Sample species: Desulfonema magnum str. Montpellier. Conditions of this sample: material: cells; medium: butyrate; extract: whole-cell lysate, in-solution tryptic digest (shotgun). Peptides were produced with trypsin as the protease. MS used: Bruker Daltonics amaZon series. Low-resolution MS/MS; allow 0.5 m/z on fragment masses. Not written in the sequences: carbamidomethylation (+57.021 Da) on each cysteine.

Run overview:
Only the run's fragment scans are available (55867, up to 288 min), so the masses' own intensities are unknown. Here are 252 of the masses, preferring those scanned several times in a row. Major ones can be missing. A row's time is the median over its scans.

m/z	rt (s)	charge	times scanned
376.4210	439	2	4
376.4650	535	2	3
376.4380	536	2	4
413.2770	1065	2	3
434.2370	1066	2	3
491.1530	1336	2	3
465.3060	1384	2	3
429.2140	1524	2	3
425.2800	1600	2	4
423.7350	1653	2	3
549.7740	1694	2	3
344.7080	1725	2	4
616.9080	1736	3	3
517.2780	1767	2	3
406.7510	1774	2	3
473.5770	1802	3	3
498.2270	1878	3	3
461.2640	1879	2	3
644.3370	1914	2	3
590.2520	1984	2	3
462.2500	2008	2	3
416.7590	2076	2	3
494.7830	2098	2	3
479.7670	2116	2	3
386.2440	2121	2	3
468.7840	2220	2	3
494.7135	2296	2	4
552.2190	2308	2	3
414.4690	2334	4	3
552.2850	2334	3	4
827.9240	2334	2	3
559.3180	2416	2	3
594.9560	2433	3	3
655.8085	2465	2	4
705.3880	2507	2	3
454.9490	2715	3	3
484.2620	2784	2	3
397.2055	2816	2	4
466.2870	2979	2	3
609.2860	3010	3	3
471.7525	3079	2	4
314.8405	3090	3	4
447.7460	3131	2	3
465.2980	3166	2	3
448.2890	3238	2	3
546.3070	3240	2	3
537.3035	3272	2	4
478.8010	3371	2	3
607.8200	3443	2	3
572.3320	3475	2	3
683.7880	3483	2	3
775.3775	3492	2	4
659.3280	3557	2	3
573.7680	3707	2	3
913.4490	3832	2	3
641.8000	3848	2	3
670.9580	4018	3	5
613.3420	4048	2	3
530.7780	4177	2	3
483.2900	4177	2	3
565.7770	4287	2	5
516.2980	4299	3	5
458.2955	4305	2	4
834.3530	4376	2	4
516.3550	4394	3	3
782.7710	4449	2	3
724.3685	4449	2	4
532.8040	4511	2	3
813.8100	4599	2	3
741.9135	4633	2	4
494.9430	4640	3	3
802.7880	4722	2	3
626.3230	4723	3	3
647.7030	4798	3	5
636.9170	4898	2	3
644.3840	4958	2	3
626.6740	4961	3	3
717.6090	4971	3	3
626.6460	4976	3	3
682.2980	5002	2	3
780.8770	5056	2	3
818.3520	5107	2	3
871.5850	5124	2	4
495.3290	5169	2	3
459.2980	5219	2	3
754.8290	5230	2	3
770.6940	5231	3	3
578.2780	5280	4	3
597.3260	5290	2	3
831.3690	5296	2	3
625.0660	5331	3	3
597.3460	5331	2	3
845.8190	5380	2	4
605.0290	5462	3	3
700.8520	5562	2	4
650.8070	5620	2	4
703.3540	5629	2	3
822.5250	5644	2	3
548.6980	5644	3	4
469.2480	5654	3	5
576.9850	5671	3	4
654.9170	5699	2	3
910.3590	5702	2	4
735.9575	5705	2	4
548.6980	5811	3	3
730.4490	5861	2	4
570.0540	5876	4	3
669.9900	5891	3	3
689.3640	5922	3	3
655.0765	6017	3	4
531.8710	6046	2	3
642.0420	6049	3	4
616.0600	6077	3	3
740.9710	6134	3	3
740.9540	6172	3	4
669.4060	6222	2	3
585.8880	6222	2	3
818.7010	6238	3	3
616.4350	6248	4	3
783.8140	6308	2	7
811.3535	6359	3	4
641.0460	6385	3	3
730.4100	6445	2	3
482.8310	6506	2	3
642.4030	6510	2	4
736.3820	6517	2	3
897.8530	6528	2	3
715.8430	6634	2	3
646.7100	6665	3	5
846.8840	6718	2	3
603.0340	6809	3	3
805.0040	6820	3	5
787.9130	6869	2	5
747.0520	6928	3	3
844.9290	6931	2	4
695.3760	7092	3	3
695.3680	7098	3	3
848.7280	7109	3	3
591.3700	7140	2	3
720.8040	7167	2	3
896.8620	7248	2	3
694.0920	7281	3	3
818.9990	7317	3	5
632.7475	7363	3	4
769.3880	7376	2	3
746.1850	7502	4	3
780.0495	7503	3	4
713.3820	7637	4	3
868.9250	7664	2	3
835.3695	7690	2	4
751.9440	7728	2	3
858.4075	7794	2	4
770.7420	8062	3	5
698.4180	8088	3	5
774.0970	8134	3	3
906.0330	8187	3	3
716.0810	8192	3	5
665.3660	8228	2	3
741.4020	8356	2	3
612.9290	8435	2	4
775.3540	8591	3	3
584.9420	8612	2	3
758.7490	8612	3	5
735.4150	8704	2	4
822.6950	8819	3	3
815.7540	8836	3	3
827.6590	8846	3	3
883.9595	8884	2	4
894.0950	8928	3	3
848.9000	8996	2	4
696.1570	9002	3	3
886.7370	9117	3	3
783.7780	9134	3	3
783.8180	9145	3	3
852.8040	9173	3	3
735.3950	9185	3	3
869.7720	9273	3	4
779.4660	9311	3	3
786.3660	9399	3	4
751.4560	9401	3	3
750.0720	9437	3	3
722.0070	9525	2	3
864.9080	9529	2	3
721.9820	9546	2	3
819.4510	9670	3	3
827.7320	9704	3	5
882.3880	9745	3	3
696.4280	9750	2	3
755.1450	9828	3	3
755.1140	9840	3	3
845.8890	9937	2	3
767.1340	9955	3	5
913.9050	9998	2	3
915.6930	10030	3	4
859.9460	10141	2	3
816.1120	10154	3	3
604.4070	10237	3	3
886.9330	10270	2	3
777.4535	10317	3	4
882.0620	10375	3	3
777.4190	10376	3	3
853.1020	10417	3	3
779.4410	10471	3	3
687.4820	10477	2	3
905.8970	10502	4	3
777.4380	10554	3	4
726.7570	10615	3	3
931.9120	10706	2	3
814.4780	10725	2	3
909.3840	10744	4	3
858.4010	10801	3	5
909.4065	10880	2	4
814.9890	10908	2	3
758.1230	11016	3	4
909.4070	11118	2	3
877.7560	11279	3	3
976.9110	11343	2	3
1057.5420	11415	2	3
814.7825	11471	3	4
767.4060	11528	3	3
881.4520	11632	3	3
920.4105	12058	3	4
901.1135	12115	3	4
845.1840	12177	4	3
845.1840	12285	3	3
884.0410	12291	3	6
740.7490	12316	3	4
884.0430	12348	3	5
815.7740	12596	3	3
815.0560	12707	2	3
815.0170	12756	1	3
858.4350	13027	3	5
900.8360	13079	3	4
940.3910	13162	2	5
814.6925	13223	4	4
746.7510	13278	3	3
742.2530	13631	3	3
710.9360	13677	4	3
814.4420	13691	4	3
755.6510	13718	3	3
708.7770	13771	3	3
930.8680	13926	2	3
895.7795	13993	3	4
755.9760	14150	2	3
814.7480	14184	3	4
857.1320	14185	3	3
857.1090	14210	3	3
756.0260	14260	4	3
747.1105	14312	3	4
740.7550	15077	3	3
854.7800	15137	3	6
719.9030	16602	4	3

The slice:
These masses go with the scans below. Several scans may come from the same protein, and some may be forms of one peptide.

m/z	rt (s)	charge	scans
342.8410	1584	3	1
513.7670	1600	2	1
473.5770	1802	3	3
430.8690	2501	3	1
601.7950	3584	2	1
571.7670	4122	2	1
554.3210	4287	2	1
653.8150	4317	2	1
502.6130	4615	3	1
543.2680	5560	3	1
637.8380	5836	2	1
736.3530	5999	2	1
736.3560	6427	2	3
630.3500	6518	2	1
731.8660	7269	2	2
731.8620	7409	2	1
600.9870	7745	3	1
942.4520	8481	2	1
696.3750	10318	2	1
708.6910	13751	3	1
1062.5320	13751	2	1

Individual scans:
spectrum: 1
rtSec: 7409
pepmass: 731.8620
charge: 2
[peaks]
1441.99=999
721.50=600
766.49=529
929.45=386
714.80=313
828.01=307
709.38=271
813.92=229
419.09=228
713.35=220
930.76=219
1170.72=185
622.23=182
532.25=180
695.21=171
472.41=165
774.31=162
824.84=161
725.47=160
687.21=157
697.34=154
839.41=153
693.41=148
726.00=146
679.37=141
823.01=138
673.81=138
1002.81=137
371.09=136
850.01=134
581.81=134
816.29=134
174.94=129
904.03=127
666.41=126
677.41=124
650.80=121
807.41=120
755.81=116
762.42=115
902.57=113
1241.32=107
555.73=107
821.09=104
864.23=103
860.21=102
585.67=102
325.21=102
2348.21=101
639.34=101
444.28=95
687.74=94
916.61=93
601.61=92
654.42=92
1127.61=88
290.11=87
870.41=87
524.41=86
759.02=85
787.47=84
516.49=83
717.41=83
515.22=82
Rank 1: YEAGLYSFIEDR (secure)
Assignments:
- y2, 290.11
- y3, 419.09
- y4, 532.25
- y5, 679.37
- y6, 766.49
- y7, 929.45
- y10, 1170.72
- y11++, 650.80
- b6, 697.34
- y4-NH3, 515.22

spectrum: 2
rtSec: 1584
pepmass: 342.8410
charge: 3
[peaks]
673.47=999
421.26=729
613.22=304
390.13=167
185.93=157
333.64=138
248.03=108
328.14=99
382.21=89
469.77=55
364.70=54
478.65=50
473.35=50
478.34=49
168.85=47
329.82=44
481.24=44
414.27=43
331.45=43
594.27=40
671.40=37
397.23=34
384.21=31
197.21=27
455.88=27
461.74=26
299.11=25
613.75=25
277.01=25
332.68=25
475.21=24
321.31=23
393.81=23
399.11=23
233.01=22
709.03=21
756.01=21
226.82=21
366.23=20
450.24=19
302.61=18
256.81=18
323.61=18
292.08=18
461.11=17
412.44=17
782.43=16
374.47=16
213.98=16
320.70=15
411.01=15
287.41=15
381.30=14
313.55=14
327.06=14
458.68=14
Rank 1: ANLDIHDTK (secure)
Assignments:
- y2, 248.03
- y5, 613.22
- y6++, 364.70
- y7++, 421.26
- y8++, 478.34
- b2, 185.93
- b3, 299.11
- b4, 414.27
- b7++, 390.13

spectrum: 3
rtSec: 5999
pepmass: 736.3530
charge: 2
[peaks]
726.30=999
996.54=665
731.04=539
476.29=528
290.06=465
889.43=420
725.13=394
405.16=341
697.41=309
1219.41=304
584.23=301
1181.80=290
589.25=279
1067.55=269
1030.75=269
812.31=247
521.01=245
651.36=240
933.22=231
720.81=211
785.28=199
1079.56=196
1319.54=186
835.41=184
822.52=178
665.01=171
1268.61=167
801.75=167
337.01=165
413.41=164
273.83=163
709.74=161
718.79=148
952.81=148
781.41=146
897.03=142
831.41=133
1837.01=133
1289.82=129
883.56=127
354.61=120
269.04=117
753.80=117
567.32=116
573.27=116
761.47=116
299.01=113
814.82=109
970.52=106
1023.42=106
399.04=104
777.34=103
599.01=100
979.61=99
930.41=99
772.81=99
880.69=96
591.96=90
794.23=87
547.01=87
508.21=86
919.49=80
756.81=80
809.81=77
Rank 1: YEQYLDALADDR (secure)
Assignments:
- y2, 290.06
- y3, 405.16
- y4, 476.29
- y5, 589.25
- b4, 584.23
- b5, 697.41
- b6, 812.31
- b8, 996.54
- b9, 1067.55
- b4-NH3, 567.32

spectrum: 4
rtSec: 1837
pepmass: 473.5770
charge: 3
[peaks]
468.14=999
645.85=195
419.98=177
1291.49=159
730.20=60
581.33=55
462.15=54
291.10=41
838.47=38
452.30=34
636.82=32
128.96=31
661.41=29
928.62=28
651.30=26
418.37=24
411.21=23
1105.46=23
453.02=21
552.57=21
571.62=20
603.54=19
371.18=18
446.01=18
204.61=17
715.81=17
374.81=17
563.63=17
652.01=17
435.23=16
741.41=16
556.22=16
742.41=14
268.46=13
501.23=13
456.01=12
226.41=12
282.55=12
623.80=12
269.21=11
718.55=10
Rank 1: KSVHEPCYTGLK (secure)
Assignments:
- y4, 418.37
- y6, 741.41
- y11++, 645.85
- b4, 452.30
- b6-NH3, 661.41
- y7++ or b7++, 419.98

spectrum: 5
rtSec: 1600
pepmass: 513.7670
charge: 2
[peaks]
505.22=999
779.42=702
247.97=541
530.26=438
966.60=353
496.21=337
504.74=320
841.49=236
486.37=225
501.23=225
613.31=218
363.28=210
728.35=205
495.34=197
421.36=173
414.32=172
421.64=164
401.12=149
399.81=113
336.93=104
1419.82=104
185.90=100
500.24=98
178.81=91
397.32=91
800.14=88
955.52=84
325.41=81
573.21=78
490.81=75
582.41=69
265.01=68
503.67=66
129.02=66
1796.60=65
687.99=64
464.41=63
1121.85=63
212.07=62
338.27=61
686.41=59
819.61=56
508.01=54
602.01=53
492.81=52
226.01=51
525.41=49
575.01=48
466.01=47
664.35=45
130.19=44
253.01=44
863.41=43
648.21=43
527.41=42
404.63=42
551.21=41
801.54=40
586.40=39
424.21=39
Same neutral mass as scan 2, at another charge and at about the same time. Recurring here: that scan's b2, b4, y2, y5 and y7++.
Rank 1: ANLDIHDTK (secure)
Assignments:
- y2, 247.97
- y3, 363.28
- y4, 500.24
- y5, 613.31
- y6, 728.35
- y7, 841.49
- y7++, 421.36
- y8, 955.52
- b2, 185.90
- b4, 414.32
- b5, 527.41
- b6, 664.35
- b7, 779.42
- y1-H2O, 129.02
- b4-NH3, 397.32
- b8-NH3, 863.41
- prec-H2O++, 505.22

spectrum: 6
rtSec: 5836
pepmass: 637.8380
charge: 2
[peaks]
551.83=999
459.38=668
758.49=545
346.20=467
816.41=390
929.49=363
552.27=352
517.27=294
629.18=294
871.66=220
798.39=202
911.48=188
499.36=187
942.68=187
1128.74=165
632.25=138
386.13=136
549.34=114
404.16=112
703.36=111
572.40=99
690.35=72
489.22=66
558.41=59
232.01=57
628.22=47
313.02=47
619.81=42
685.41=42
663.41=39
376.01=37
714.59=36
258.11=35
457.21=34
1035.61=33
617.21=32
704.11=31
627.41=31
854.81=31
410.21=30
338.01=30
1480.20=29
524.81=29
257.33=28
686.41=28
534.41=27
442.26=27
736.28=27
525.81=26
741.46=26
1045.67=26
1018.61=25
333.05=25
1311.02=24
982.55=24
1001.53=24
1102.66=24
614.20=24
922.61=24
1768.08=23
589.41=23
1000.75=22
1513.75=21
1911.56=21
Rank 1: TACAIDAILAQK (secure)
Assignments:
- y3, 346.20
- y4, 459.38
- y5, 572.40
- y7, 758.49
- y8, 871.66
- y9, 942.68
- y10, 1102.66
- y10++, 551.83
- b3, 333.05
- b4, 404.16
- b5, 517.27
- b6, 632.25
- b7, 703.36
- b8, 816.41
- b9, 929.49
- b11, 1128.74
- y2-H2O, 257.33
- y2-NH3, 258.11
- y4-NH3, 442.26
- y7-NH3, 741.46
- b4-H2O, 386.13
- b5-H2O, 499.36
- b6-H2O, 614.20
- b7-H2O, 685.41
- b8-H2O, 798.39
- b9-H2O, 911.48
- b10-H2O, 982.55
- a5, 489.22
- prec-H2O++, 629.18

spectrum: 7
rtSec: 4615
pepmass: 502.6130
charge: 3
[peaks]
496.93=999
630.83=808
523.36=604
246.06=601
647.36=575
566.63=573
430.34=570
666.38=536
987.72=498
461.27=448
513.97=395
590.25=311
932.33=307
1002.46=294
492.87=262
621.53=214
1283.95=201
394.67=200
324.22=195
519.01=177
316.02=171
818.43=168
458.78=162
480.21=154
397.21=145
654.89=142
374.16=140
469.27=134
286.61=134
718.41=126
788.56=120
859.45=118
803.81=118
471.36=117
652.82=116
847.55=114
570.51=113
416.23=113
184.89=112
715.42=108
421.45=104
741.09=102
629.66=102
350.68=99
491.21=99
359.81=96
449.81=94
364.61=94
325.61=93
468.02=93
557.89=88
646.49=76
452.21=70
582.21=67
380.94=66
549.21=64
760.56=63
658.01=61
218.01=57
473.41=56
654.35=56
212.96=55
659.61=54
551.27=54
Rank 1: KNLLTAFAGESQAR (secure)
Assignments:
- y2, 246.06
- y3, 374.16
- y4, 461.27
- y5, 590.25
- y6, 647.36
- y6++, 324.22
- y7, 718.41
- y7++, 359.81
- b4, 469.27
- b5, 570.51
- b7, 788.56
- b7++, 394.67
- b8, 859.45
- b8++, 430.34
- b9++, 458.78
- b10++, 523.36
- b11++, 566.63
- b12++, 630.83
- b13++, 666.38
- y7-H2O++, 350.68
- b4-NH3, 452.21
- b8-H2O++, 421.45
- b9-H2O++, 449.81
- b11-H2O++, 557.89
- prec-H2O+++, 496.93

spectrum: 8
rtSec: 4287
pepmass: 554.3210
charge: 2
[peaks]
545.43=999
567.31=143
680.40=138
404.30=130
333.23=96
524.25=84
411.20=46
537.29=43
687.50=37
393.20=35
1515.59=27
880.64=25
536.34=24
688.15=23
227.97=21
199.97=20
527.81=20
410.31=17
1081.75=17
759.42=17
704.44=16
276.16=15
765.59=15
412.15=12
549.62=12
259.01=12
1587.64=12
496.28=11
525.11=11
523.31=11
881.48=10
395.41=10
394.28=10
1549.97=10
Rank 1: QVSILYAGTR (secure)
Assignments:
- y2, 276.16
- y3, 333.23
- y4, 404.30
- y5, 567.31
- y6, 680.40
- y8, 880.64
- b2, 227.97
- b6, 704.44
- b4-H2O, 410.31
- b4-NH3, 411.20
- b5-H2O, 523.31
- b5-NH3, 524.25
- b6-NH3, 687.50
- prec-H2O++, 545.43
- b4-NH3 isotope, 412.15
- b5-NH3 isotope, 525.11
- y8 isotope, 881.48

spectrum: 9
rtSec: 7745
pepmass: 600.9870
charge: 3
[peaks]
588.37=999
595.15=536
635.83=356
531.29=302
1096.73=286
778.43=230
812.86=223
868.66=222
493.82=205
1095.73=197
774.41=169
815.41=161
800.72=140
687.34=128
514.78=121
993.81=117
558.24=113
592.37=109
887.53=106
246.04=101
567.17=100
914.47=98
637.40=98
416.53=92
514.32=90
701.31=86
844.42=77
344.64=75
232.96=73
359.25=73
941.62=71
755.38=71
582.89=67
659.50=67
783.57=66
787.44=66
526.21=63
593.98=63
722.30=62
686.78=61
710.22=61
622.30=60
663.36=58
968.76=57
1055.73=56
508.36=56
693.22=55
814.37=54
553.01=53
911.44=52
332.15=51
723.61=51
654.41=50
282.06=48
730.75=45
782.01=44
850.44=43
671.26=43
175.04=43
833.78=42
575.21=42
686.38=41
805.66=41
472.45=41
Rank 1: VELSETGVVLSVGDGIAR (secure)
Assignments:
- y1, 175.04
- y2, 246.04
- y3, 359.25
- y5, 531.29
- y6, 588.37
- y7, 687.34
- y8, 774.41
- y9, 887.53
- y10++, 493.82
- y13++, 622.30
- y14++, 686.78
- b5, 558.24
- b8, 815.41
- b9, 914.47
- b10++, 514.78
- b13++, 635.83
- prec-H2O+++, 595.15

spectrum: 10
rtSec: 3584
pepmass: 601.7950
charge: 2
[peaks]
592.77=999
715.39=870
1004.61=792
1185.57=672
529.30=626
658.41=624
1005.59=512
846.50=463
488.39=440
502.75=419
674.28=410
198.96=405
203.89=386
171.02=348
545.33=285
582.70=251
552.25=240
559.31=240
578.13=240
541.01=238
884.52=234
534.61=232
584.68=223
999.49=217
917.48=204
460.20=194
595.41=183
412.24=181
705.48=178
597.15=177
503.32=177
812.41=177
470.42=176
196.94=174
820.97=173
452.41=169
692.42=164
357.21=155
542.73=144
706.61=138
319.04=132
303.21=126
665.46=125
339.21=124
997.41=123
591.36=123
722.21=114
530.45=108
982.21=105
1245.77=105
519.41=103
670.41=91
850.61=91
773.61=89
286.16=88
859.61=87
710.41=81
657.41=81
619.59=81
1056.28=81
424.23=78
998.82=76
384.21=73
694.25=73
Rank 1: VVSAMGEPIDGK (secure)
Assignments:
- y5, 529.30
- y6, 658.41
- y7, 715.39
- y8, 846.50
- y9, 917.48
- y10, 1004.61
- y10++, 502.75
- y11++, 552.25
- b3, 286.16
- b4, 357.21
- b5, 488.39
- b6, 545.33
- b7, 674.28
- b9, 884.52
- b10, 999.49
- b4-H2O, 339.21
- a5, 460.20
- prec-H2O++, 592.77
- y5 isotope, 530.45
- y10 isotope, 1005.59

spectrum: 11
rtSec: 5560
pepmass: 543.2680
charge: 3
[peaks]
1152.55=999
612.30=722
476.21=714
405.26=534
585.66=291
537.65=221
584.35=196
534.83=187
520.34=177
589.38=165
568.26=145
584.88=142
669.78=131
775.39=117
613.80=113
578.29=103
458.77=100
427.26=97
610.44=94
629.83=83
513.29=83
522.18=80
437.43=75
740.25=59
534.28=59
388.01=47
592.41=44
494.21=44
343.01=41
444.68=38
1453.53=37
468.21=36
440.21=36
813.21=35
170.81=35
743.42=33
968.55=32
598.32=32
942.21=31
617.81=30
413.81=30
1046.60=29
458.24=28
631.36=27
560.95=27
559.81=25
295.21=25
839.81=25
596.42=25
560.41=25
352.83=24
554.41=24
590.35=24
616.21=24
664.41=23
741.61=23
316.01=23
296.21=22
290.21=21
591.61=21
Relative to scan 3, the neutral mass is about 156.09 Da heavier. Recurring here: that scan's y2, y3, y4 and y5. Moved by the same mass: scan 3's b4 to 740.25 (b5 here), b6 to 968.55 (b7 here), b8 to 1152.55 (b9 here).
Rank 1: RYEQYLDALADDR (secure)
Assignments:
- y2, 290.21
- y3, 405.26
- y4, 476.21
- y5, 589.38
- y5++, 295.21
- y7, 775.39
- y8++, 444.68
- b5, 740.25
- b6++, 427.26
- b7, 968.55
- b8++, 520.34
- b9, 1152.55
- b10++, 612.30
- b11++, 669.78
- y4-H2O, 458.24
- b9-NH3++ or b9-H2O++, 568.26
- prec-H2O+++, 537.65

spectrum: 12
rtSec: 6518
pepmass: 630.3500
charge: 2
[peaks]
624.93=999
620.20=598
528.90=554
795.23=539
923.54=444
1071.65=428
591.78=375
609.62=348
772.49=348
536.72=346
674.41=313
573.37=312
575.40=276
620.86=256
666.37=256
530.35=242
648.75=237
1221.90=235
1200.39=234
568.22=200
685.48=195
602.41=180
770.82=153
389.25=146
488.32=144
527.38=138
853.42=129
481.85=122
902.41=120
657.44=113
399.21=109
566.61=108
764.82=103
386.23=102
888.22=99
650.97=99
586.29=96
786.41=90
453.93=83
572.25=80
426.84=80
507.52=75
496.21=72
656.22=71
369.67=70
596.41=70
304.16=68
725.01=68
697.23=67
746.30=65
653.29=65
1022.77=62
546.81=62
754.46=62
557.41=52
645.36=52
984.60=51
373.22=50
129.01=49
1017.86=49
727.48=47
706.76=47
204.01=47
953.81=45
Rank 1: STVAQVVSVLEK (probable)
Assignments:
- y3, 389.25
- y4, 488.32
- y5, 575.40
- y6, 674.41
- y10, 1071.65
- y10++, 536.72
- b6, 586.29
- b7, 685.48
- b8, 772.49
- b10, 984.60
- y5-H2O, 557.41
- y10-H2O++, 527.38
- b6-H2O, 568.22
- b8-H2O, 754.46
- b9-H2O, 853.42
- y6-NH3 or a7, 657.44

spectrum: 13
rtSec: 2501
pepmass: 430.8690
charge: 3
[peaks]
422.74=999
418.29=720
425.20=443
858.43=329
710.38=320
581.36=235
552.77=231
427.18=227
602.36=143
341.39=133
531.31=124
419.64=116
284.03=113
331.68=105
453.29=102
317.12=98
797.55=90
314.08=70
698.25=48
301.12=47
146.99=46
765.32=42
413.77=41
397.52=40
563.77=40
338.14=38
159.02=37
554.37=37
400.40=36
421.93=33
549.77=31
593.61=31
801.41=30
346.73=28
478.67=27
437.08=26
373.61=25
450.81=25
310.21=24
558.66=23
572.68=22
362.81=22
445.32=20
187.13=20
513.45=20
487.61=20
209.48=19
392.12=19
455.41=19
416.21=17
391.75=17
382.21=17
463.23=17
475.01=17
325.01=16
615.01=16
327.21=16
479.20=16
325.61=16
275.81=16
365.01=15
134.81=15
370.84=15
Rank 1: SVHEPCYTGLK (secure)
Assignments:
- y1, 146.99
- y3, 317.12
- y4, 418.29
- y5, 581.36
- y7++, 419.64
- y9++, 552.77
- y10++, 602.36
- b4, 453.29
- b6, 710.38
- b10++, 572.68
- prec-H2O+++, 425.20

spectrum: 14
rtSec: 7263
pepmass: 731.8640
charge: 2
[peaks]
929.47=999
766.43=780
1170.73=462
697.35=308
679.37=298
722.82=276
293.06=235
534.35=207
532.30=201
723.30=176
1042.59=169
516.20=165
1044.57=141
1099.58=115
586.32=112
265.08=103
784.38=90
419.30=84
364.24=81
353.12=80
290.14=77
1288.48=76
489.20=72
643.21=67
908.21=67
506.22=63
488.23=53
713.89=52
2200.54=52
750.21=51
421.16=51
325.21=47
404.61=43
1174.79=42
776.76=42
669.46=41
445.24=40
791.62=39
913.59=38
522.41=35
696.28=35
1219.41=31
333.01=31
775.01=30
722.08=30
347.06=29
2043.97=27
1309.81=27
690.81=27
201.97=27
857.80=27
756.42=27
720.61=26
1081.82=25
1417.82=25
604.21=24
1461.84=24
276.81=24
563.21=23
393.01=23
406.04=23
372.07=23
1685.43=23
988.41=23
The same precursor as scan 1, but 2 min earlier. Recurring here: that scan's b6, y2, y3, y4, y5, y6, y7 and y10.
Rank 1: YEAGLYSFIEDR (secure)
Assignments:
- y2, 290.14
- y3, 419.30
- y4, 532.30
- y5, 679.37
- y6, 766.43
- y7, 929.47
- y8, 1042.59
- y9, 1099.58
- y10, 1170.73
- b2, 293.06
- b3, 364.24
- b4, 421.16
- b5, 534.35
- b6, 697.35
- b7, 784.38
- b9, 1044.57
- b11, 1288.48
- b5-H2O, 516.20
- b8-H2O, 913.59
- a2, 265.08
- a5, 506.22
- a6, 669.46
- a7, 756.42
- prec-H2O++, 722.82

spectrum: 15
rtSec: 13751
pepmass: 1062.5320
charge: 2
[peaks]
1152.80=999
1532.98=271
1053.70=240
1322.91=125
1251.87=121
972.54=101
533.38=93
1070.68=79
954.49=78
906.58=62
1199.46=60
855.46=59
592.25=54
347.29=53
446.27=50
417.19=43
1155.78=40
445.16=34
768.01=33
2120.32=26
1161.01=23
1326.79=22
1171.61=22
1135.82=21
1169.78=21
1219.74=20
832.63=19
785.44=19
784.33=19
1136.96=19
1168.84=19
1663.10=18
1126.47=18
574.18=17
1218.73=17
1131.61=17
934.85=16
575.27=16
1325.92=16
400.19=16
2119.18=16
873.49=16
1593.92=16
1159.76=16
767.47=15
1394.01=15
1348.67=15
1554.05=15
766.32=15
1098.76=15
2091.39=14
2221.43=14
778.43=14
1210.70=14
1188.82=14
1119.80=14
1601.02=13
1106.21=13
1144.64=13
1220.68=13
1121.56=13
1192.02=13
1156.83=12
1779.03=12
Rank 1: EEGFEPIAVVFEMISVAEK (secure)
Assignments:
- y3, 347.29
- y5, 533.38
- y8, 906.58
- y10, 1152.80
- y11, 1251.87
- y12, 1322.91
- y14, 1532.98
- b5, 592.25
- b9, 972.54
- b11, 1218.73
- y10-NH3, 1135.82
- b4-H2O, 445.16
- b8-H2O, 855.46
- b9-H2O, 954.49
- y10-NH3 isotope, 1136.96

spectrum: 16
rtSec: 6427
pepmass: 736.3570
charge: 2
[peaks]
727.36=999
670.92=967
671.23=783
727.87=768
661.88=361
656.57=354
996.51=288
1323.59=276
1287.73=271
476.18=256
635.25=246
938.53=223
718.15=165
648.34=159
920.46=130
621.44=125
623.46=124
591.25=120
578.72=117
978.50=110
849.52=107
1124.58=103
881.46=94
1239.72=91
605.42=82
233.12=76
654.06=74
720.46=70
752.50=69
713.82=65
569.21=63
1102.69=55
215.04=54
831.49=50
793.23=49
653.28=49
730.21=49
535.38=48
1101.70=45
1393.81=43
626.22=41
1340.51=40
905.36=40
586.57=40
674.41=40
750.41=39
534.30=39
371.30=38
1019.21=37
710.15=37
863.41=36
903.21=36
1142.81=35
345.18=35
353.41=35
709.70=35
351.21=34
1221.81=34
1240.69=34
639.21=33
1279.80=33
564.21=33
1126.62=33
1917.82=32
Rank 1: ALGEYGEEFKDTL (secure)
Assignments:
- y2, 233.12
- y4, 476.18
- y5, 623.46
- y6, 752.50
- y7, 881.46
- y8, 938.53
- y9, 1101.70
- y11, 1287.73
- b4, 371.30
- b5, 534.30
- b6, 591.25
- b7, 720.46
- b8, 849.52
- b9, 996.51
- b10, 1124.58
- b11, 1239.72
- b12, 1340.51
- b12++, 670.92
- y5-H2O, 605.42
- y7-H2O, 863.41
- y8-H2O, 920.46
- b4-H2O, 353.41
- b8-H2O, 831.49
- b9-H2O, 978.50
- b11-H2O, 1221.81
- b12-NH3, 1323.59
- b12-H2O++, 661.88
- prec-H2O++, 727.36
- b11 isotope, 1240.69

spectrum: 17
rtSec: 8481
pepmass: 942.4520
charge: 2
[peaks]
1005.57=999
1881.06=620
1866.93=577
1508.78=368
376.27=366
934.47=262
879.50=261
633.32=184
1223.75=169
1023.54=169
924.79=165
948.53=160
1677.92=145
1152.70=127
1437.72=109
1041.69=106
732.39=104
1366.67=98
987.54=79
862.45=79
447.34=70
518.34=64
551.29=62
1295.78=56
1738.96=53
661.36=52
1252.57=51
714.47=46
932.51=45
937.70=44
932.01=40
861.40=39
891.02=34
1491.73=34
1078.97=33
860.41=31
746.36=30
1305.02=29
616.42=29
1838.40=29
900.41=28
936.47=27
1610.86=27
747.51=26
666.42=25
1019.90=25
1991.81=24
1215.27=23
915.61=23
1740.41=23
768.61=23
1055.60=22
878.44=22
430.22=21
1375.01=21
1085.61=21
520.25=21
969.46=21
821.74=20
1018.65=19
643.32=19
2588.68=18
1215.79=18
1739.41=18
Rank 1: ELEAFAAFGSDLDAATQK (secure)
Assignments:
- y3, 376.27
- y4, 447.34
- y5, 518.34
- y6, 633.32
- y7, 746.36
- y9, 948.53
- y10, 1005.57
- y11, 1152.70
- y12, 1223.75
- y16++, 821.74
- b6, 661.36
- b7, 732.39
- b8, 879.50
- b9, 936.47
- b10, 1023.54
- b13, 1366.67
- b14, 1437.72
- b15, 1508.78
- y4-NH3, 430.22
- y6-NH3, 616.42
- y10-H2O, 987.54
- b6-H2O, 643.32
- b7-H2O, 714.47
- b8-NH3, 862.45
- b15-NH3, 1491.73

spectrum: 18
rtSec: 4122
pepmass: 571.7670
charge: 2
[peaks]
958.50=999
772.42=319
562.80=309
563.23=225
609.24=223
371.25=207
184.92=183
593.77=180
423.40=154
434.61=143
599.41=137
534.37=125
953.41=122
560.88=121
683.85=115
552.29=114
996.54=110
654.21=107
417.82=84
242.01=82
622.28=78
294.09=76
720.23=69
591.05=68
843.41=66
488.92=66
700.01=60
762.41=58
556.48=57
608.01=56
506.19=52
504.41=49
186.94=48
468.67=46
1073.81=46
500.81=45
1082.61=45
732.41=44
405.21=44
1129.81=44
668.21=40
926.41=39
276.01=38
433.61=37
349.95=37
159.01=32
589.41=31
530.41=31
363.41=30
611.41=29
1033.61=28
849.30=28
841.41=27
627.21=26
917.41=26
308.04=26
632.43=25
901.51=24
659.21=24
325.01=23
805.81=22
Against scan 16, this peptide measures about 329.18 Da lighter. Recurring here: that scan's b4, b5, b7, b8 and b9. Moved by the same mass: that scan's y5 to 294.09 (y2 here), y6 to 423.40 (y3 here), y7 to 552.29 (y4 here), y8 to 609.24 (y5 here), y9 to 772.42 (y6 here).
Rank 1: ALGEYGEEFK (secure)
Assignments:
- y2, 294.09
- y3, 423.40
- y4, 552.29
- y5, 609.24
- y6, 772.42
- y7, 901.51
- y8, 958.50
- b2, 184.92
- b3, 242.01
- b4, 371.25
- b5, 534.37
- b7, 720.23
- b8, 849.30
- b9, 996.54
- y3-H2O, 405.21
- prec-H2O++, 562.80

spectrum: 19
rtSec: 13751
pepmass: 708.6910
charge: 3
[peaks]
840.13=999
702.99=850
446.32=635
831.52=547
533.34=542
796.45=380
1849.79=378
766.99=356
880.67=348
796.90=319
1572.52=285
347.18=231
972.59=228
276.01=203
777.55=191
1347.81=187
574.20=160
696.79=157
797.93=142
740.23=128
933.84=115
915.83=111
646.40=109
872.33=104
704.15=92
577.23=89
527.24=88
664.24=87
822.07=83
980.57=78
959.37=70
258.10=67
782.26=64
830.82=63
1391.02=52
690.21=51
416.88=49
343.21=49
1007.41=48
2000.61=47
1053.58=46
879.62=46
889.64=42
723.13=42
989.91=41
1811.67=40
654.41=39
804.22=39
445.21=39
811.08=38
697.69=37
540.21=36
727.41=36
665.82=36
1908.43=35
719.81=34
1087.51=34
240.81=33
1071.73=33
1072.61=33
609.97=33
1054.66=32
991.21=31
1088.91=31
The same neutral mass as scan 15, in a different charge state and at about the same time. Recurring here: scan 15's b9, y3 and y5.
Rank 1: EEGFEPIAVVFEMISVAEK (secure)
Assignments:
- y2, 276.01
- y3, 347.18
- y4, 446.32
- y5, 533.34
- y6, 646.40
- y7, 777.55
- y10++, 577.23
- y14++, 766.99
- y15++, 831.52
- y17++, 933.84
- b9, 972.59
- b10, 1071.73
- b11++, 609.97
- b12, 1347.81
- b13++, 740.23
- b14++, 796.45
- b15++, 840.13
- y2-H2O, 258.10
- b4-H2O, 445.21
- b5-H2O, 574.20
- b16-H2O++, 880.67
- b17-H2O++, 915.83
- b18-H2O++, 980.57
- y9++ or b10-H2O++, 527.24
- prec-H2O+++, 702.99

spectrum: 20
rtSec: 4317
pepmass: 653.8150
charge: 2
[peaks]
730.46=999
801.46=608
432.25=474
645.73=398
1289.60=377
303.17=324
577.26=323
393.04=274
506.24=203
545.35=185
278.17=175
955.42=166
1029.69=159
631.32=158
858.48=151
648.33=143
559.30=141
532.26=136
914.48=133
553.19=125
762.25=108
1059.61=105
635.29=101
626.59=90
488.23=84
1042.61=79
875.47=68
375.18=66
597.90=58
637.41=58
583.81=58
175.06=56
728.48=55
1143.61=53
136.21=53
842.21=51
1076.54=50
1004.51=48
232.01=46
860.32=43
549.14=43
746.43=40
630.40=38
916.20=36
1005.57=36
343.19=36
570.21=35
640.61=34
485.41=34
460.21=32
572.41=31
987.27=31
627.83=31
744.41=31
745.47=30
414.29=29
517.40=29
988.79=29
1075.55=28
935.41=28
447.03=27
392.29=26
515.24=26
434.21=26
Rank 1: YNDLAANIEAGR (secure)
Assignments:
- y1, 175.06
- y3, 303.17
- y4, 432.25
- y5, 545.35
- y7, 730.46
- y8, 801.46
- y9, 914.48
- y10, 1029.69
- y10++, 515.24
- y11, 1143.61
- y11++, 572.41
- b2, 278.17
- b3, 393.04
- b4, 506.24
- b5, 577.26
- b6, 648.33
- b7, 762.25
- b8, 875.47
- b9, 1004.51
- b10, 1075.55
- y4-H2O, 414.29
- y8-H2O++, 392.29
- b3-H2O, 375.18
- b4-H2O, 488.23
- b5-H2O, 559.30
- b6-H2O, 630.40
- b6-NH3, 631.32
- b7-H2O, 744.41
- b8-NH3, 858.48
- prec-NH3++, 645.73
- b9 isotope, 1005.57

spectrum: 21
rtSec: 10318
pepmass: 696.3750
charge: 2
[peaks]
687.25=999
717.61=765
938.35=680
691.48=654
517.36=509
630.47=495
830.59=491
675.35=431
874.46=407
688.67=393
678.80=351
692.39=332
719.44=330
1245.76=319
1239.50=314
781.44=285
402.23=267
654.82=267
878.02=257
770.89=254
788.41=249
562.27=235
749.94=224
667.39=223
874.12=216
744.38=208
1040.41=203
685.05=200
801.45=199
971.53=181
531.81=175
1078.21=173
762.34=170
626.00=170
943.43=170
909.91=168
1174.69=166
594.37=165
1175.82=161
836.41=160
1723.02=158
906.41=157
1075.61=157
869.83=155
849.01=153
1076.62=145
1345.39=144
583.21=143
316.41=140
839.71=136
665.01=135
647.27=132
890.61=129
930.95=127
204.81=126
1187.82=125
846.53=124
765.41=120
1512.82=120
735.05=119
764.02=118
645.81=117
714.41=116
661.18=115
Rank 1: GFLDELSLDALAK (secure)
Assignments:
- y4, 402.23
- y5, 517.36
- y6, 630.47
- y7, 717.61
- y8, 830.59
- y11, 1187.82
- y11++, 594.37
- b5, 562.27
- b6, 675.35
- b7, 762.34
- b11, 1174.69
- b12, 1245.76
- b7-H2O, 744.38
- prec-H2O++, 687.25

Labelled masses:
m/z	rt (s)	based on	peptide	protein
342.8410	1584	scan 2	ANLDIHDTK	Acetyl-CoA acetyltransferase (A0A975GRY0)
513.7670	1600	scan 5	ANLDIHDTK	Acetyl-CoA acetyltransferase (A0A975GRY0)
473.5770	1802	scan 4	KSVHEPCYTGLK	atpA
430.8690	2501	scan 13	SVHEPCYTGLK	atpA
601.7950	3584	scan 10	VVSAMGEPIDGK	atpA
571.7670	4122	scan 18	ALGEYGEEFK	atpA
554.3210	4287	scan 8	QVSILYAGTR	atpA
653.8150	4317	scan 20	YNDLAANIEAGR	rbr2
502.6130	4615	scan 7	KNLLTAFAGESQAR	rbr2
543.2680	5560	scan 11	RYEQYLDALADDR	Acetyl-CoA acetyltransferase (A0A975GRY0)
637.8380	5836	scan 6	TACAIDAILAQK	atpA
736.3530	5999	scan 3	YEQYLDALADDR	Acetyl-CoA acetyltransferase (A0A975GRY0)
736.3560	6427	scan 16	ALGEYGEEFKDTL	atpA
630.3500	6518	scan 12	STVAQVVSVLEK	atpA
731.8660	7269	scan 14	YEAGLYSFIEDR	atpA
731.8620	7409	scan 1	YEAGLYSFIEDR	atpA
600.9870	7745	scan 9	VELSETGVVLSVGDGIAR	atpA
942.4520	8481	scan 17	ELEAFAAFGSDLDAATQK	atpA
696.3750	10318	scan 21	GFLDELSLDALAK	atpA
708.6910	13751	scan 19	EEGFEPIAVVFEMISVAEK	rbr2
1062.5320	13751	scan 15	EEGFEPIAVVFEMISVAEK	rbr2

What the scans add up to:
- Scans 1, 4, 6, 8, 9, 10, 12, 13, 14, 16, 17, 18 and 21: 12 peptides of ATP synthase subunit alpha (atpA, A0A975BXY0). These scans cover residues 23-40, 107-118, 140-151, 176-187, 203-214, 400-417, 442-476 and 501-513 of its 513 residues.
- Scans 2, 3, 5 and 11: 3 peptides of Acetyl-CoA acetyltransferase (dnm_074420, A0A975GRY0). These scans cover residues 183-195 and 307-315 of its 396 residues.
- Scans 7, 15, 19 and 20: 3 peptides of Rubrerythrin (rbr2, A0A975BWH1). These scans cover residues 11-24, 111-129 and 135-146 of its 191 residues.